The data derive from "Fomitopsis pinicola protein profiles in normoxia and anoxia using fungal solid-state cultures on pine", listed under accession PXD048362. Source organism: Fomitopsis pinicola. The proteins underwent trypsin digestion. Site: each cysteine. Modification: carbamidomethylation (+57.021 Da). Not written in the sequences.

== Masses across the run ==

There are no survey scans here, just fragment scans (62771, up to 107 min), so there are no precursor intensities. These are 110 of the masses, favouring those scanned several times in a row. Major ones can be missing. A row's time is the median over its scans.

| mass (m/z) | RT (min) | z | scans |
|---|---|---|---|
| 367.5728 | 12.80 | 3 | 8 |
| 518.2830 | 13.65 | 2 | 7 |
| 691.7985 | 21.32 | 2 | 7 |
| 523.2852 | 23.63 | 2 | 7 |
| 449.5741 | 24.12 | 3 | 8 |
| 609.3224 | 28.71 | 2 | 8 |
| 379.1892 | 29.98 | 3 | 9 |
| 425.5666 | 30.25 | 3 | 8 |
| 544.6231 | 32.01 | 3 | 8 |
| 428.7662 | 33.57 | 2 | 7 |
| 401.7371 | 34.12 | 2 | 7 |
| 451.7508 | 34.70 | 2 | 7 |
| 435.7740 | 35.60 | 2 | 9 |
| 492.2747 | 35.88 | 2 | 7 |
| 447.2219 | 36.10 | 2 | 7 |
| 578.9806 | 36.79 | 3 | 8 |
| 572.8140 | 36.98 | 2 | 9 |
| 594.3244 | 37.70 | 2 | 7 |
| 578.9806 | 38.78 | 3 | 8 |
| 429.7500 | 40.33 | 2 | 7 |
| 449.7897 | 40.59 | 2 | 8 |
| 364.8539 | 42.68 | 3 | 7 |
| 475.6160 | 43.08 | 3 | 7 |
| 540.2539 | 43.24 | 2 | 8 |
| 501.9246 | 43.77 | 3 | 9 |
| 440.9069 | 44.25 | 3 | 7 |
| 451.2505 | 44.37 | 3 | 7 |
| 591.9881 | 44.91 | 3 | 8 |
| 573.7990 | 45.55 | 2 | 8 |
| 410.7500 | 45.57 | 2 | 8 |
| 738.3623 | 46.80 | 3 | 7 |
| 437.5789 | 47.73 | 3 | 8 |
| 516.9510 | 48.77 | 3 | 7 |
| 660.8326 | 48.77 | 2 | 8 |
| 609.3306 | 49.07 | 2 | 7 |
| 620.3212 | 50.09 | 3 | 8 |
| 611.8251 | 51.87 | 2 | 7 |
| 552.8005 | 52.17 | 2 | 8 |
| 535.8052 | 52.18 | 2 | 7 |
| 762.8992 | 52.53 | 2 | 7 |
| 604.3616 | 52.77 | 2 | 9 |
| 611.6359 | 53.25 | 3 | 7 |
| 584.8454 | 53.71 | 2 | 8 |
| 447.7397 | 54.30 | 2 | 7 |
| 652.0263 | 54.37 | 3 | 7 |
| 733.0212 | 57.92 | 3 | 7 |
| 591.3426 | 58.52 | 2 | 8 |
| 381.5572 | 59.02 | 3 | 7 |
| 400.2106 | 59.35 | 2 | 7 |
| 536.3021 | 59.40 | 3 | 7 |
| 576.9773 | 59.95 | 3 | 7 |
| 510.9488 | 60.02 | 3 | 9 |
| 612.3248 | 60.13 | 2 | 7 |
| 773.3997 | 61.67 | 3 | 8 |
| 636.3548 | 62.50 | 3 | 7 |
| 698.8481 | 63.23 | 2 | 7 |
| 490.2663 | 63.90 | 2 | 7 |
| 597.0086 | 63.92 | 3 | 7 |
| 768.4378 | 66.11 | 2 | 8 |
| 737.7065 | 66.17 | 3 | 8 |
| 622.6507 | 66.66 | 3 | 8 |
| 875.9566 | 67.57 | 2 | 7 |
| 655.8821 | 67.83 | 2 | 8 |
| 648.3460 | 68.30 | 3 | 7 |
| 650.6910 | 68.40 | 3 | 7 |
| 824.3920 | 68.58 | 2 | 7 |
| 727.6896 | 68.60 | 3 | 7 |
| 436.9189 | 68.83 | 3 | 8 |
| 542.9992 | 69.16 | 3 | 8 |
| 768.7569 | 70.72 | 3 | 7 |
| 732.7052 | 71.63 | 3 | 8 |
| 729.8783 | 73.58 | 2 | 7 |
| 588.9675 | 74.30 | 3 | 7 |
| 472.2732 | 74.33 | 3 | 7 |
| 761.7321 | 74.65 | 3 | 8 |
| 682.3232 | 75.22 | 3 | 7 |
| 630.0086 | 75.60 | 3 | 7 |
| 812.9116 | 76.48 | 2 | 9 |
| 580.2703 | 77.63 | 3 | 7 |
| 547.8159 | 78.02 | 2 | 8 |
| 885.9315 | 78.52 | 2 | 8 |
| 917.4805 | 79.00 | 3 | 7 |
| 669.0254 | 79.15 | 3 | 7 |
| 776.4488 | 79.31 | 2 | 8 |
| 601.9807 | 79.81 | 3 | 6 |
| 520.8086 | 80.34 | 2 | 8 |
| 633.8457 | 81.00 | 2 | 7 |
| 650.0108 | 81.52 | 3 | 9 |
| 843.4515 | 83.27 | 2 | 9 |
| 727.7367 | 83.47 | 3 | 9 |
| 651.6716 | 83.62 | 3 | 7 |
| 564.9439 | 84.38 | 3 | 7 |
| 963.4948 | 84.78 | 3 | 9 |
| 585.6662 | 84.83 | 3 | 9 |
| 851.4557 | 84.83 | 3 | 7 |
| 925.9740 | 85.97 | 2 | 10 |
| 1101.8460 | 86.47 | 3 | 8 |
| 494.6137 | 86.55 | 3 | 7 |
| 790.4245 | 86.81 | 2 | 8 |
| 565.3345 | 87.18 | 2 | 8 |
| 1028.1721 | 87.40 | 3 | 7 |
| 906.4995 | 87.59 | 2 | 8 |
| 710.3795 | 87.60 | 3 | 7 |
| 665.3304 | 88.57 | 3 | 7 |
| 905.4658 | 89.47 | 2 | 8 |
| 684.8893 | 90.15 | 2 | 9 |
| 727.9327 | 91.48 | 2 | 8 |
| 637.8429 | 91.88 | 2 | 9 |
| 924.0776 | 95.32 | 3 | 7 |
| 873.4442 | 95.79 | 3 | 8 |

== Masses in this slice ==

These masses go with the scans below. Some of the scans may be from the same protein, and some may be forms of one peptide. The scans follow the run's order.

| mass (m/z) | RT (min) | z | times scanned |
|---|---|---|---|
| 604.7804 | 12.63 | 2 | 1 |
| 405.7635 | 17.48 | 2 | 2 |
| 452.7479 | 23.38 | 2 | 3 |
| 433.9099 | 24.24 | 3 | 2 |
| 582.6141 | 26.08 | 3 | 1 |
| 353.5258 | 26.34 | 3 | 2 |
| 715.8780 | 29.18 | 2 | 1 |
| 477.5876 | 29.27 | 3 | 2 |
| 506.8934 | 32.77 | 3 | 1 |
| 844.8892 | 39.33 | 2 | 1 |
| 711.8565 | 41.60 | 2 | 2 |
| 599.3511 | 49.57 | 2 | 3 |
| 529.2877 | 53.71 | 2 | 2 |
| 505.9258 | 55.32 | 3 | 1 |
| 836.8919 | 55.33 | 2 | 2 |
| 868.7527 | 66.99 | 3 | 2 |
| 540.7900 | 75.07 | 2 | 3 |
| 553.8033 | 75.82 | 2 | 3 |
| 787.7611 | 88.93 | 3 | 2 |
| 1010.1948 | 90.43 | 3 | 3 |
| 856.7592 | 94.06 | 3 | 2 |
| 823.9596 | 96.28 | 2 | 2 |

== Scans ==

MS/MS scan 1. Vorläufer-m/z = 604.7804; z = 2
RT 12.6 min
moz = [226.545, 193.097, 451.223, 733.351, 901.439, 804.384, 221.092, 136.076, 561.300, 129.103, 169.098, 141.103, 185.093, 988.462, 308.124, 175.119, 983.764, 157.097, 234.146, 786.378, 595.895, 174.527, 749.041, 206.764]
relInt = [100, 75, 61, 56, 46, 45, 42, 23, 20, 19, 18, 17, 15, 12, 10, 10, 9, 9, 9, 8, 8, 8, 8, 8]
Peptide candidates:
1. GYSPAGN[Deamidated]GQGTAK (probable, 85%)
Protein: Protein kinase domain-containing protein (FOMPIDRAFT_1024553, S8E5T7, Fomitopsis schrenkii)
Peak assignments: {"y1-H2O": 129.103, "immonium Y": 136.076, "internal PA-CO": 141.103, "internal SP-CO": 157.097, "internal PA": 169.098, "internal SP": 185.093, "a2": 193.097, "b2": 221.092, "b3": 308.124, "y10(2+)": 451.223, "y6": 561.300, "y8": 733.351, "y9-H2O": 786.378, "y9": 804.384, "y10": 901.439, "y11": 988.462}

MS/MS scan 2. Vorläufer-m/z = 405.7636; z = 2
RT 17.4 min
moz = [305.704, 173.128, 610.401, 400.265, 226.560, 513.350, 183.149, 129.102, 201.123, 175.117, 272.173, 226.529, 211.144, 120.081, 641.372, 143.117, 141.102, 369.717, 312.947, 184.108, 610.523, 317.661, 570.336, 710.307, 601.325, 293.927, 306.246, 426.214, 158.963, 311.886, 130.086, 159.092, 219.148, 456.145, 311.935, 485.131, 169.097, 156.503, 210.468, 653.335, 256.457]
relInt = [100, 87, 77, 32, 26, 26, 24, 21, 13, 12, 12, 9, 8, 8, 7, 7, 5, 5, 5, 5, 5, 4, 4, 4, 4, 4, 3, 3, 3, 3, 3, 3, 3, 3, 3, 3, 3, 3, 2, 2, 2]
Peptide candidates:
1. SLPIKPR (probable, 85%)
Protein: Protein kinase domain-containing protein (FOMPIDRAFT_1024553, S8E5T7, Fomitopsis schrenkii)
Peak assignments: {"a2": 173.128, "y1": 175.117, "internal LP-CO": 183.149, "b2": 201.123, "internal LP": 211.144, "y2": 272.173, "y5(2+)": 305.704, "y3": 400.265, "y4": 513.350, "y5": 610.401}

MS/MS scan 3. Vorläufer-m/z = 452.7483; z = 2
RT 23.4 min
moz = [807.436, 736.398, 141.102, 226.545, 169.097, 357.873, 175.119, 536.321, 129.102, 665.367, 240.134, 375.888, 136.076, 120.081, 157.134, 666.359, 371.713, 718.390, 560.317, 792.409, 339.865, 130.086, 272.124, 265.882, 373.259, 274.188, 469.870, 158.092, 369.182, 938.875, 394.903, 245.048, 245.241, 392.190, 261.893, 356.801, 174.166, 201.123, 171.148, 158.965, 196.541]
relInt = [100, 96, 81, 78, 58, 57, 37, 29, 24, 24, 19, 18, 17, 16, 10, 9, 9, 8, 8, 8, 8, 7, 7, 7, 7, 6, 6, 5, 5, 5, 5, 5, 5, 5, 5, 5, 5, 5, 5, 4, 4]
Peptide candidates:
1. PAAEYVVR (confident, 99%)
Protein: Saccharopine dehydrogenase [NADP(+), L-glutamate-forming] (FOMPIDRAFT_1026538, S8DL08, Fomitopsis schrenkii)
Peak assignments: {"immonium Y": 136.076, "a2": 141.102, "y1-NH3": 158.092, "b2": 169.097, "y1": 175.119, "b3": 240.134, "internal AAE": 272.124, "y2": 274.188, "b4": 369.182, "y3": 373.259, "y4": 536.321, "y5": 665.367, "y6-H2O": 718.390, "y6": 736.398, "y7": 807.436}

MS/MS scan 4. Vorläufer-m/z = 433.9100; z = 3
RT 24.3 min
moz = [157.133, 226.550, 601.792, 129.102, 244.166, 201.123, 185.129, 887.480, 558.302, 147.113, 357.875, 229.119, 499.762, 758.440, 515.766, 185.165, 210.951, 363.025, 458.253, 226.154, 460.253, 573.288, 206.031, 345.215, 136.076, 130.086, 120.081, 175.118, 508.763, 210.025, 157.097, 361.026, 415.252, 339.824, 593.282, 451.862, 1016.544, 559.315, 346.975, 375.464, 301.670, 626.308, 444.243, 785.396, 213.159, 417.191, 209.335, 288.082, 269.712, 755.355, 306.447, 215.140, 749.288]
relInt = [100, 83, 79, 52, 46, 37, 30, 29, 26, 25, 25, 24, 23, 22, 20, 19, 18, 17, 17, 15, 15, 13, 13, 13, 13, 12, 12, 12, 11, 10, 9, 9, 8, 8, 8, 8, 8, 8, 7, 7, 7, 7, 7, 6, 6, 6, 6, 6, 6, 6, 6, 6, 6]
Peptide candidates:
1. ALVEEGKN[Deamidated]ITPK (probable, 95%)
Protein: Saccharopine dehydrogenase [NADP(+), L-glutamate-forming] (FOMPIDRAFT_1026538, S8DL08, Fomitopsis schrenkii)
Peak assignments: {"y1-H2O": 129.102, "y1-NH3": 130.086, "y1": 147.113, "a2": 157.133, "b2": 185.129, "y2-H2O": 226.154, "y2": 244.166, "y3": 345.215, "y8(2+)": 444.243, "y9-H2O(2+)": 499.762, "y9(2+)": 508.763, "y10(2+)": 558.302, "y7": 758.440, "y8": 887.480, "y9": 1016.544}

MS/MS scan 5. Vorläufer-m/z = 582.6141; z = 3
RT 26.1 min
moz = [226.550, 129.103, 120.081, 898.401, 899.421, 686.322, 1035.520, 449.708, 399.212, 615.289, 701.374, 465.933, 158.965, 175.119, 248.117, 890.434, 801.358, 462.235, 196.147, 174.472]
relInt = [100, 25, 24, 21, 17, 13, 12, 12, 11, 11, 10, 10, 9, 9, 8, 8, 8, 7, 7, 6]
Peptide candidates:
1. VKELCAFPDASESHR (confident, 99%)
Protein: Saccharopine dehydrogenase [NADP(+), L-glutamate-forming] (FOMPIDRAFT_1026538, S8DL08, Fomitopsis schrenkii)
Peak assignments: {"immonium F": 120.081, "y1": 175.119, "y3": 399.212, "y8(2+)": 449.708, "y5": 615.289, "y6": 686.322, "b6": 701.374, "y7": 801.358, "y8": 898.401}

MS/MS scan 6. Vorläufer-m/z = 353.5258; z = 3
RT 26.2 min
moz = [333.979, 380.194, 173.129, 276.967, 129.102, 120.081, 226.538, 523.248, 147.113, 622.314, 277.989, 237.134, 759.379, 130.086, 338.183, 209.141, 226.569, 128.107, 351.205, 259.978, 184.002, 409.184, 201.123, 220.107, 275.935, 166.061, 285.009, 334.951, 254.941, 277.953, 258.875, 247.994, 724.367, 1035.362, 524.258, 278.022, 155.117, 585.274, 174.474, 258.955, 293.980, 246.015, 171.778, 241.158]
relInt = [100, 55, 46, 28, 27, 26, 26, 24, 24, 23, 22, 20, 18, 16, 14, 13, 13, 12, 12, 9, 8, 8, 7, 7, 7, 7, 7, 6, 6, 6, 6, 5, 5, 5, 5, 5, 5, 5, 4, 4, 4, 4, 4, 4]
Peptide candidates:
1. VTVHVGDGFK (confident, 99%)
Protein: Saccharopine dehydrogenase [NADP(+), L-glutamate-forming] (FOMPIDRAFT_1026538, S8DL08, Fomitopsis schrenkii)
Peak assignments: {"immonium F": 120.081, "y1-H2O": 129.102, "y1-NH3": 130.086, "y1": 147.113, "a2": 173.129, "b2": 201.123, "internal TVH": 338.183, "y3": 351.205, "y7(2+)": 380.194, "internal HVGD": 409.184, "y5": 523.248, "y6": 622.314, "y7": 759.379}

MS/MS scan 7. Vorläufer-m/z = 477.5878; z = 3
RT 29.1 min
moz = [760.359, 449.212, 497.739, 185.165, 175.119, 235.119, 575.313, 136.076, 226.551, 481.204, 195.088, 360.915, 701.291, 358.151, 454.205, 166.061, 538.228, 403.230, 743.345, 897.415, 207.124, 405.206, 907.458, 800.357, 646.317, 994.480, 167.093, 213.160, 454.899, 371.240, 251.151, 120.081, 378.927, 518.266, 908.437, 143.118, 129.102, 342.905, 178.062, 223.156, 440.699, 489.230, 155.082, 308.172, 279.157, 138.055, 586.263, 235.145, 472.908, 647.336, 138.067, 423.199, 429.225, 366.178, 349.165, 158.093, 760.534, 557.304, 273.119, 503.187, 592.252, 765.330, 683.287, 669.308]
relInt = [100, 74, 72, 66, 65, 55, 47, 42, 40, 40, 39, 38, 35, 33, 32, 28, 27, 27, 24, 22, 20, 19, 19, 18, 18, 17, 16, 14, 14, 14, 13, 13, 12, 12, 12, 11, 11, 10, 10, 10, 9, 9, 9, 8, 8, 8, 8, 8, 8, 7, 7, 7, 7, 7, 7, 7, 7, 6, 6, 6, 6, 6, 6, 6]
Peptide candidates:
1. AKVEEEGLGLTER (probable, 90%)
Protein: Saccharopine dehydrogenase [NADP(+), L-glutamate-forming] (FOMPIDRAFT_1026538, S8DL08, Fomitopsis schrenkii)
Peak assignments: {"y1-NH3": 158.093, "y1": 175.119, "y5-H2O(2+)": 279.157, "y3": 405.206, "y8-NH3(2+)": 429.225, "b5": 557.304, "y5": 575.313, "b6-NH3": 669.308, "b7": 743.345}

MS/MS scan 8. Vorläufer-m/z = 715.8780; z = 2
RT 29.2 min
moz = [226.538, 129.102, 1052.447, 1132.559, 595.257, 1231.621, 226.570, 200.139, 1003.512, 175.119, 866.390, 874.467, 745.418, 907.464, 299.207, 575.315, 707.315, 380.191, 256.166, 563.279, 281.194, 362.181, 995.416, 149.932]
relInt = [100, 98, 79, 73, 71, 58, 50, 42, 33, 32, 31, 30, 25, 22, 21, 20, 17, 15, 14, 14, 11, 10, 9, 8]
Peptide candidates:
1. AKVEEEGLGLTER (confident, 99%)
Protein: Saccharopine dehydrogenase [NADP(+), L-glutamate-forming] (FOMPIDRAFT_1026538, S8DL08, Fomitopsis schrenkii)
Peak assignments: {"y1": 175.119, "b2": 200.139, "b3-H2O": 281.194, "b3": 299.207, "y5": 575.315, "y7": 745.418, "y8": 874.467, "y9": 1003.512, "y10": 1132.559, "y11": 1231.621}

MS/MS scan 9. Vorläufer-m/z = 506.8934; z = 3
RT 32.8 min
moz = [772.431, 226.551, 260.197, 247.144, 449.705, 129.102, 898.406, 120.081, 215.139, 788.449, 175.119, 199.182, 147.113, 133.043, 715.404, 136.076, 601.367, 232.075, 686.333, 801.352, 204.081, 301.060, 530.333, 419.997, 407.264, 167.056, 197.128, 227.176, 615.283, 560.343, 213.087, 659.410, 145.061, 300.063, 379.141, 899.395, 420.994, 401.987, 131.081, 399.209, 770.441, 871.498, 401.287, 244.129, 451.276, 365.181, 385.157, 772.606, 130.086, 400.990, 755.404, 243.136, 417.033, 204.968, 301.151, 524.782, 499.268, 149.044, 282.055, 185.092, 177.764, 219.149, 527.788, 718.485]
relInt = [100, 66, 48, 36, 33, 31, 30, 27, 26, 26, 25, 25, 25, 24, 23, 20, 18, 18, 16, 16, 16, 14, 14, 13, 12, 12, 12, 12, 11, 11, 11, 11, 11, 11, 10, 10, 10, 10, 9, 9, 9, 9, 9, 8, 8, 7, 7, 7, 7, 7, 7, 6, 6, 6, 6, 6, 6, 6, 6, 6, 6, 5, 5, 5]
Relative to scan 5, this peptide measures about 227.16 Da lighter. Recurring here: that scan's y1, y3, y5, y6, y7, y8 and y8(2+).
Peptide candidates:
1. ELCAFPDASESHR (confident, 99%)
Protein: Saccharopine dehydrogenase [NADP(+), L-glutamate-forming] (FOMPIDRAFT_1026538, S8DL08, Fomitopsis schrenkii)
Peak assignments: {"immonium F": 120.081, "immonium C(cam)": 133.043, "y1": 175.119, "a2": 215.139, "b2": 243.136, "b3-H2O": 385.157, "y3": 399.209, "y8(2+)": 449.705, "y5": 615.283, "y6": 686.333, "y7": 801.352, "y8": 898.406}

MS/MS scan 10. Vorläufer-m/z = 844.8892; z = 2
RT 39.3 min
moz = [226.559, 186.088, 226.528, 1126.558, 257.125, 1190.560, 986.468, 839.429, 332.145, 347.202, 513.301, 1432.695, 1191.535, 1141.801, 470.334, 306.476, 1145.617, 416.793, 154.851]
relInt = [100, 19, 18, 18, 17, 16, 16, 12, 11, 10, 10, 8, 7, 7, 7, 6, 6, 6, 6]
Peptide candidates:
1. NAANQGFM[Oxidation]TEYVATR (probable, 90%)
Protein: Protein kinase domain-containing protein (FOMPIDRAFT_1024553, S8E5T7, Fomitopsis schrenkii)
Peak assignments: {"b2": 186.088, "b3": 257.125, "y3": 347.202, "y7": 839.429, "y8": 986.468, "y10-CH4SO": 1126.558, "y10": 1190.560}

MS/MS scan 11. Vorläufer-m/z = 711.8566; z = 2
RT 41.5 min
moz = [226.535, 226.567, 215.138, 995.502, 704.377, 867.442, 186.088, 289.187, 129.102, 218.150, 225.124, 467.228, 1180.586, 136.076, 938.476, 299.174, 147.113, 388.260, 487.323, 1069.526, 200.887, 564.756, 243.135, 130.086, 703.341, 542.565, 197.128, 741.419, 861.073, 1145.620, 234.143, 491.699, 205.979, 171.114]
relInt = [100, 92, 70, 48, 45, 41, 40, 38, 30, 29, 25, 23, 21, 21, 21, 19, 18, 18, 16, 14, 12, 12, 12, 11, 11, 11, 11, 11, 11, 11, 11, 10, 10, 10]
Peptide candidates:
1. ELGQGAYGCVVAAK (confident, 99%)
Protein: Protein kinase domain-containing protein (FOMPIDRAFT_1024553, S8E5T7, Fomitopsis schrenkii)
Peak assignments: {"y1-H2O": 129.102, "y1-NH3": 130.086, "immonium Y": 136.076, "y1": 147.113, "internal LG": 171.114, "internal GQ": 186.088, "a2": 215.138, "y2": 218.150, "b2-H2O": 225.124, "b2": 243.135, "y3": 289.187, "internal LGQ": 299.174, "y4": 388.260, "b5-H2O": 467.228, "y5": 487.323, "p-NH3(2+)": 703.341, "y7": 704.377, "y8": 867.442, "y9": 938.476, "y10": 995.502, "y12": 1180.586}

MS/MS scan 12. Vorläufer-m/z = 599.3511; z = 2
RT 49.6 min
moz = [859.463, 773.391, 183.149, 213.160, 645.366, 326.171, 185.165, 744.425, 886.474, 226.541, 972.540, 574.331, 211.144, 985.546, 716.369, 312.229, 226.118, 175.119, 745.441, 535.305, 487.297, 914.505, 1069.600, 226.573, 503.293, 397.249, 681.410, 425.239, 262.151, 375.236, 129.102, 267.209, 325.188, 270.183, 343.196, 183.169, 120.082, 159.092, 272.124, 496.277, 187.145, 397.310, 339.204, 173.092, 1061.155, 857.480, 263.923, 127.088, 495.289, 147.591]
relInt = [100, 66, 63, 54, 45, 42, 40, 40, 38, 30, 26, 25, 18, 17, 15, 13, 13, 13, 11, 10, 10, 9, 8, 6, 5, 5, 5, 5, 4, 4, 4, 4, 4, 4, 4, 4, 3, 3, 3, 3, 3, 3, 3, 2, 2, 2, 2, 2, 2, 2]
Peptide candidates:
1. VLVIGGGDGGVVR (confident, 99%)
Protein: Saccharopine dehydrogenase [NADP(+), L-glutamate-forming] (FOMPIDRAFT_1026538, S8DL08, Fomitopsis schrenkii)
Peak assignments: {"y1": 175.119, "a2": 185.165, "b2": 213.160, "internal VIG": 270.183, "b3": 312.229, "y5": 487.297, "y8": 716.369, "y9": 773.391, "y10": 886.474, "y11": 985.546}

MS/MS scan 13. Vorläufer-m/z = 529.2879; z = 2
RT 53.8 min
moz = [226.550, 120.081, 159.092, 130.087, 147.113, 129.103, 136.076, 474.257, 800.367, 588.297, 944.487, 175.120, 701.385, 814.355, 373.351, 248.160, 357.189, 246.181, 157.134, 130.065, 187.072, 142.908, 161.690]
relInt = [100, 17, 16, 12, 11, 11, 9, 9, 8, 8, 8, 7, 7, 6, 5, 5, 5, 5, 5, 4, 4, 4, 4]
Peptide candidates:
1. LGWLNPETK (confident, 99%)
Protein: Saccharopine dehydrogenase [NADP(+), L-glutamate-forming] (FOMPIDRAFT_1026538, S8DL08, Fomitopsis schrenkii)
Peak assignments: {"y1-H2O": 129.103, "y1-NH3": 130.087, "y1": 147.113, "immonium W": 159.092, "y2": 248.160, "b3": 357.189, "y4": 474.257, "y5": 588.297, "y6": 701.385, "y8": 944.487}

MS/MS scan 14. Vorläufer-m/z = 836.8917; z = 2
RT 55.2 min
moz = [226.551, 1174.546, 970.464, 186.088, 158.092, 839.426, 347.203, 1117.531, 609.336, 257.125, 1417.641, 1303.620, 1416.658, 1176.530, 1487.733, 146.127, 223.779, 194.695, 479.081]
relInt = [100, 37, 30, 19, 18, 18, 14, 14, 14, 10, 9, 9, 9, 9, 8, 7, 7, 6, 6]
Compared with scan 10, this peptide measures about 15.99 Da lighter. The peaks in common include that scan's b2, b3, y3 and y7. Moved by the same mass: that scan's y8 to 970.464, y10 to 1174.546.
Peptide candidates:
1. NAANQGFMTEYVATR (confident, 99%)
Protein: Protein kinase domain-containing protein (FOMPIDRAFT_1024553, S8E5T7, Fomitopsis schrenkii)
Peak assignments: {"a2": 158.092, "b2": 186.088, "b3": 257.125, "y3": 347.203, "y5": 609.336, "y7": 839.426, "y8": 970.464, "y9": 1117.531, "y10": 1174.546, "y12": 1416.658}

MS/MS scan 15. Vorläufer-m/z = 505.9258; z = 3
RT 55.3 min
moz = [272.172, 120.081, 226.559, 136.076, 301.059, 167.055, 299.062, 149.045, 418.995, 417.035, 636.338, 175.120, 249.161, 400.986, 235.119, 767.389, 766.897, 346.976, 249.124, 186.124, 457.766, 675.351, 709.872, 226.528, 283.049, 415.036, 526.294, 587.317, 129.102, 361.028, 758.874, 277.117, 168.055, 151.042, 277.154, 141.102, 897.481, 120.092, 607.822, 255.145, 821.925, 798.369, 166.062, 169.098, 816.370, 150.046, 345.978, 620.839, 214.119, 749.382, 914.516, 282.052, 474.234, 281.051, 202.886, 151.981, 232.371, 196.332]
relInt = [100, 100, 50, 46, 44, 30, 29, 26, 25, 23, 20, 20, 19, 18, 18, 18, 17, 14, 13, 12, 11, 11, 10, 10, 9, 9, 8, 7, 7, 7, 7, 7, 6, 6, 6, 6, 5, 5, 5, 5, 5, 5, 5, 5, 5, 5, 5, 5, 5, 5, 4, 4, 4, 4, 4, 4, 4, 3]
Peptide candidates:
1. YLPHMSSLLSDPR (confident, 99%)
Protein: Saccharopine dehydrogenase [NADP(+), L-glutamate-forming] (FOMPIDRAFT_1026538, S8DL08, Fomitopsis schrenkii)
Peak assignments: {"immonium Y": 136.076, "y1": 175.120, "a2": 249.161, "y2-NH3": 255.145, "y2": 272.172, "b2": 277.154, "y4": 474.234, "y5": 587.317, "b7-H2O": 798.369, "b7": 816.370}

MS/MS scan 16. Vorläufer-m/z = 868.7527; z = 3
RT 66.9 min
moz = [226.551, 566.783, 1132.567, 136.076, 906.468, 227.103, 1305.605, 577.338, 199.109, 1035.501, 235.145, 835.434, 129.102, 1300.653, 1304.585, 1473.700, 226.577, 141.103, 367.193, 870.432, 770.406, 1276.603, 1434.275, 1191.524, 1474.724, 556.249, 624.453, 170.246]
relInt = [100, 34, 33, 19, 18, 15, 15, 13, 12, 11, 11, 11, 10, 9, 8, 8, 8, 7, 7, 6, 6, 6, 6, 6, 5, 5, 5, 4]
Peptide candidates:
1. VKEFYSYCGGLPAPEASGNPLGYK (probable, 90%)
Protein: Saccharopine dehydrogenase [NADP(+), L-glutamate-forming] (FOMPIDRAFT_1026538, S8DL08, Fomitopsis schrenkii)
Peak assignments: {"y1-H2O": 129.102, "immonium Y": 136.076, "internal PE-CO": 199.109, "internal PE": 227.103, "y3": 367.193, "y11(2+)": 566.783, "y5": 577.338, "y8": 835.434, "y9": 906.468, "y10": 1035.501, "y11": 1132.567, "b10": 1191.524, "a11": 1276.603, "y13": 1300.653, "b11": 1304.585}

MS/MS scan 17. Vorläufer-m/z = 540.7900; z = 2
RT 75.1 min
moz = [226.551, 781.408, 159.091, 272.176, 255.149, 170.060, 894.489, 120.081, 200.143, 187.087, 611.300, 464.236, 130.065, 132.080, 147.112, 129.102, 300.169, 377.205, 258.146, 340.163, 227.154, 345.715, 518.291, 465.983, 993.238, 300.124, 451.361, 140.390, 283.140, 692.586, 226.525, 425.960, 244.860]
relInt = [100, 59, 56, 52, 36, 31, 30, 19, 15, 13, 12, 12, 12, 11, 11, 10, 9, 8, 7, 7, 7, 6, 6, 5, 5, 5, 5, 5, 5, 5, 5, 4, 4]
Peptide candidates:
1. WLGLFSTEK (confident, 99%)
Protein: Saccharopine dehydrogenase [NADP(+), L-glutamate-forming] (FOMPIDRAFT_1026538, S8DL08, Fomitopsis schrenkii)
Peak assignments: {"immonium F": 120.081, "y1-H2O": 129.102, "y1": 147.112, "immonium W": 159.091, "y2-H2O": 258.146, "a2": 272.176, "b2": 300.169, "y3": 377.205, "y4": 464.236, "y5": 611.300, "y7": 781.408, "y8": 894.489}

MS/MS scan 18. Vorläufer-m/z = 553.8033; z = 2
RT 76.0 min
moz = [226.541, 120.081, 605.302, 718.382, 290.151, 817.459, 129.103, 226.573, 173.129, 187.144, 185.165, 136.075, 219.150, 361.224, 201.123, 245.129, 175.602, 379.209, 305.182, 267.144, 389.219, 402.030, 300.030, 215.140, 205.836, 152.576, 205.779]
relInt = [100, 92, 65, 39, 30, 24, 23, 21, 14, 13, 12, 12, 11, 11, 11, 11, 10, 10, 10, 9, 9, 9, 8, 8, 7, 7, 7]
Peptide candidates:
1. AAFVLPEFGR (probable, 90%)
Protein: Saccharopine dehydrogenase [NADP(+), L-glutamate-forming] (FOMPIDRAFT_1026538, S8DL08, Fomitopsis schrenkii)
Peak assignments: {"immonium F": 120.081, "b3": 290.151, "a4": 361.224, "y3": 379.209, "b4": 389.219, "y5": 605.302, "y6": 718.382, "y7": 817.459}

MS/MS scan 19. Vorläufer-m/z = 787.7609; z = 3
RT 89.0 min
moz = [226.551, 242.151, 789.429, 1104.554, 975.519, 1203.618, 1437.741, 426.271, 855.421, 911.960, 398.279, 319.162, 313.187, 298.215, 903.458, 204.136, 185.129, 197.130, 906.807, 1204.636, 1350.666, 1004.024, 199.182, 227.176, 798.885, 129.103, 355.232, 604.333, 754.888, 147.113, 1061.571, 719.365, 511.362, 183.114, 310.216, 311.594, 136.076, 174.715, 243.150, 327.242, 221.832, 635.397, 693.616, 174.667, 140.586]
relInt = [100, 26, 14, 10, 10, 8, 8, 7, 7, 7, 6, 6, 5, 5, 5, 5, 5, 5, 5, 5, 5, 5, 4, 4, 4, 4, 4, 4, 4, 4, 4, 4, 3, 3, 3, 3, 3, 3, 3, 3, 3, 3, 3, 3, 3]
Peptide candidates:
1. GALLALLNSASFVEGGKEVSVDGK (confident, 99%)
Protein: Saccharopine dehydrogenase [NADP(+), L-glutamate-forming] (FOMPIDRAFT_1026538, S8DL08, Fomitopsis schrenkii)
Peak assignments: {"y1-H2O": 129.103, "y1": 147.113, "y2": 204.136, "b3": 242.151, "internal ALL": 298.215, "y3": 319.162, "a4": 327.242, "b4": 355.232, "a5": 398.279, "b5": 426.271, "y6": 604.333, "y14(2+)": 719.365, "y15(2+)": 754.888, "y17(2+)": 855.421, "y18-NH3(2+)": 903.458, "y18(2+)": 911.960, "y10": 975.519, "y20(2+)": 1004.024, "y11": 1104.554, "y12": 1203.618, "y13": 1350.666, "y14": 1437.741}

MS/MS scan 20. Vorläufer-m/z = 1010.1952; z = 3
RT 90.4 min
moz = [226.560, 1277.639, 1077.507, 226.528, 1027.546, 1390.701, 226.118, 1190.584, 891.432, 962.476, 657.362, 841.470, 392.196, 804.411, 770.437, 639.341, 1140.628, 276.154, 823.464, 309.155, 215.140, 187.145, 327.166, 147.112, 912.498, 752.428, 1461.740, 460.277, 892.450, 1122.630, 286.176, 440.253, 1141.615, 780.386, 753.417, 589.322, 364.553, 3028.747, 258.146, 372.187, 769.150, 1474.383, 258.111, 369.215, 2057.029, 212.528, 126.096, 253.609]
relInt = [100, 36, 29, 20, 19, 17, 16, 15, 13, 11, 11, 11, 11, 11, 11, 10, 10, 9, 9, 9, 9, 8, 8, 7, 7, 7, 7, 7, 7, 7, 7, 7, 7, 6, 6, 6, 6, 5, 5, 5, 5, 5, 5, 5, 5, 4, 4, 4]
Peptide candidates:
1. TLATAQALAADLPQTTAISLDASNTEALEK (confident, 99%)
Protein: Saccharopine dehydrogenase [NADP(+), L-glutamate-forming] (FOMPIDRAFT_1026538, S8DL08, Fomitopsis schrenkii)
Peak assignments: {"y1": 147.112, "a2": 187.145, "b2": 215.140, "internal PQ": 226.118, "y2-H2O": 258.146, "y2": 276.154, "b3": 286.176, "internal PQT-H2O": 309.155, "internal PQT": 327.166, "b4-H2O": 369.215, "internal ATAQ": 372.187, "b5-H2O": 440.253, "y4": 460.277, "y5": 589.322, "b7-H2O": 639.341, "b7": 657.362, "b8-H2O": 752.428, "b8-NH3": 753.417, "b8": 770.437, "y7": 804.411, "b9-H2O": 823.464, "b9": 841.470, "y8": 891.432, "b10": 912.498, "y9": 962.476, "b11": 1027.546, "y10": 1077.507, "b12-H2O": 1122.630, "b12": 1140.628, "y11": 1190.584, "y12": 1277.639, "y13": 1390.701, "y14": 1461.740}

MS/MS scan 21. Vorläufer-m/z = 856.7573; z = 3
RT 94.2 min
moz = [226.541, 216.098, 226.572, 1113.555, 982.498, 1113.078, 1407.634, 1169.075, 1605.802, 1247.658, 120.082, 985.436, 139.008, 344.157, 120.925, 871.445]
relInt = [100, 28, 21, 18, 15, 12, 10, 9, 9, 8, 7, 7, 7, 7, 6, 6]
Peptide candidates:
1. SQQPLSDAHFQSFIYQTLCGLK (possible, 60%)
Protein: Protein kinase domain-containing protein (FOMPIDRAFT_1024553, S8E5T7, Fomitopsis schrenkii), if the peptide is right
Peak assignments: {"immonium F": 120.082, "b2": 216.098, "b3": 344.157, "y14(2+)": 871.445, "y8": 982.498, "y19(2+)": 1113.078}

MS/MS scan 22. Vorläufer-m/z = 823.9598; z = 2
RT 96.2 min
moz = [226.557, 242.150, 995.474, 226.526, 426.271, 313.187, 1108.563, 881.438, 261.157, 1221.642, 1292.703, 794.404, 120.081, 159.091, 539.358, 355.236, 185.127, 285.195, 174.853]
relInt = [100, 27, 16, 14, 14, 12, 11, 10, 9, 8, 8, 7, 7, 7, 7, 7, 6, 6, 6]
Compared with scan 19, this peptide measures about 714.36 Da lighter. Recurring here: scan 19's b3, b4 and b5. Moved by the same mass: scan 19's y10 to 261.157 (y3 here).
Peptide candidates:
1. GALLALLNSASFVEGGK (confident, 99%)
Protein: Saccharopine dehydrogenase [NADP(+), L-glutamate-forming] (FOMPIDRAFT_1026538, S8DL08, Fomitopsis schrenkii)
Peak assignments: {"immonium F": 120.081, "internal AL": 185.127, "b3": 242.150, "y3": 261.157, "b4": 355.236, "b5": 426.271, "b6": 539.358, "y8": 794.404, "y9": 881.438, "y10": 995.474, "y11": 1108.563, "y12": 1221.642, "y13": 1292.703}

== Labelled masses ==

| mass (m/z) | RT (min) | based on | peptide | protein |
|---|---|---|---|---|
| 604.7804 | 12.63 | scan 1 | GYSPAGN[Deamidated]GQGTAK | Protein kinase domain-containing protein (S8E5T7) |
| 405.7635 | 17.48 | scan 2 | SLPIKPR | Protein kinase domain-containing protein (S8E5T7) |
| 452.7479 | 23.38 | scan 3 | PAAEYVVR | Saccharopine dehydrogenase [NADP(+), L-glutamate-forming] (S8DL08) |
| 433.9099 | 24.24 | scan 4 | ALVEEGKN[Deamidated]ITPK | Saccharopine dehydrogenase [NADP(+), L-glutamate-forming] (S8DL08) |
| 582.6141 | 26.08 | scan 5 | VKELCAFPDASESHR | Saccharopine dehydrogenase [NADP(+), L-glutamate-forming] (S8DL08) |
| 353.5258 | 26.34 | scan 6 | VTVHVGDGFK | Saccharopine dehydrogenase [NADP(+), L-glutamate-forming] (S8DL08) |
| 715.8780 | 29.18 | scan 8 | AKVEEEGLGLTER | Saccharopine dehydrogenase [NADP(+), L-glutamate-forming] (S8DL08) |
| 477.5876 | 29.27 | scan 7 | AKVEEEGLGLTER | Saccharopine dehydrogenase [NADP(+), L-glutamate-forming] (S8DL08) |
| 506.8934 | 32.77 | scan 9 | ELCAFPDASESHR | Saccharopine dehydrogenase [NADP(+), L-glutamate-forming] (S8DL08) |
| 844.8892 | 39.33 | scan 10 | NAANQGFM[Oxidation]TEYVATR | Protein kinase domain-containing protein (S8E5T7) |
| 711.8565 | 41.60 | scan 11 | ELGQGAYGCVVAAK | Protein kinase domain-containing protein (S8E5T7) |
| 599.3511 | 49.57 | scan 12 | VLVIGGGDGGVVR | Saccharopine dehydrogenase [NADP(+), L-glutamate-forming] (S8DL08) |
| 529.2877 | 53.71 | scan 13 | LGWLNPETK | Saccharopine dehydrogenase [NADP(+), L-glutamate-forming] (S8DL08) |
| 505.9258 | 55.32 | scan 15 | YLPHMSSLLSDPR | Saccharopine dehydrogenase [NADP(+), L-glutamate-forming] (S8DL08) |
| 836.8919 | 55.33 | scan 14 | NAANQGFMTEYVATR | Protein kinase domain-containing protein (S8E5T7) |
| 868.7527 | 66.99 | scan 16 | VKEFYSYCGGLPAPEASGNPLGYK | Saccharopine dehydrogenase [NADP(+), L-glutamate-forming] (S8DL08) |
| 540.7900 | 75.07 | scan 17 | WLGLFSTEK | Saccharopine dehydrogenase [NADP(+), L-glutamate-forming] (S8DL08) |
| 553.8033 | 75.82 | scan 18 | AAFVLPEFGR | Saccharopine dehydrogenase [NADP(+), L-glutamate-forming] (S8DL08) |
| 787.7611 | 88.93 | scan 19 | GALLALLNSASFVEGGKEVSVDGK | Saccharopine dehydrogenase [NADP(+), L-glutamate-forming] (S8DL08) |
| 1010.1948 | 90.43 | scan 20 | TLATAQALAADLPQTTAISLDASNTEALEK | Saccharopine dehydrogenase [NADP(+), L-glutamate-forming] (S8DL08) |
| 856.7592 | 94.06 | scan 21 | SQQPLSDAHFQSFIYQTLCGLK (uncertain) | Protein kinase domain-containing protein (S8E5T7), if the peptide is right |
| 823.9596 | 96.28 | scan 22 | GALLALLNSASFVEGGK | Saccharopine dehydrogenase [NADP(+), L-glutamate-forming] (S8DL08) |

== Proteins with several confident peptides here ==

- Scans 1, 2, 10, 11 and 14: 4 peptides of Protein kinase domain-containing protein (FOMPIDRAFT_1024553, S8E5T7, Fomitopsis schrenkii). These scans cover residues 24-37, 171-198 and 273-279 of its 438 residues. Scan 21 may belong here too.
- Scans 3, 4, 5, 6, 7, 8, 9, 12, 13, 15, 16, 17, 18, 19, 20 and 22: 15 peptides of Saccharopine dehydrogenase [NADP(+), L-glutamate-forming] (FOMPIDRAFT_1026538, S8DL08, Fomitopsis schrenkii). These scans cover residues 90-102, 129-151, 272-293, 317-324, 336-365, 449-472, 479-502, 562-570, 601-615, 622-630 and 733-745 of its 747 residues.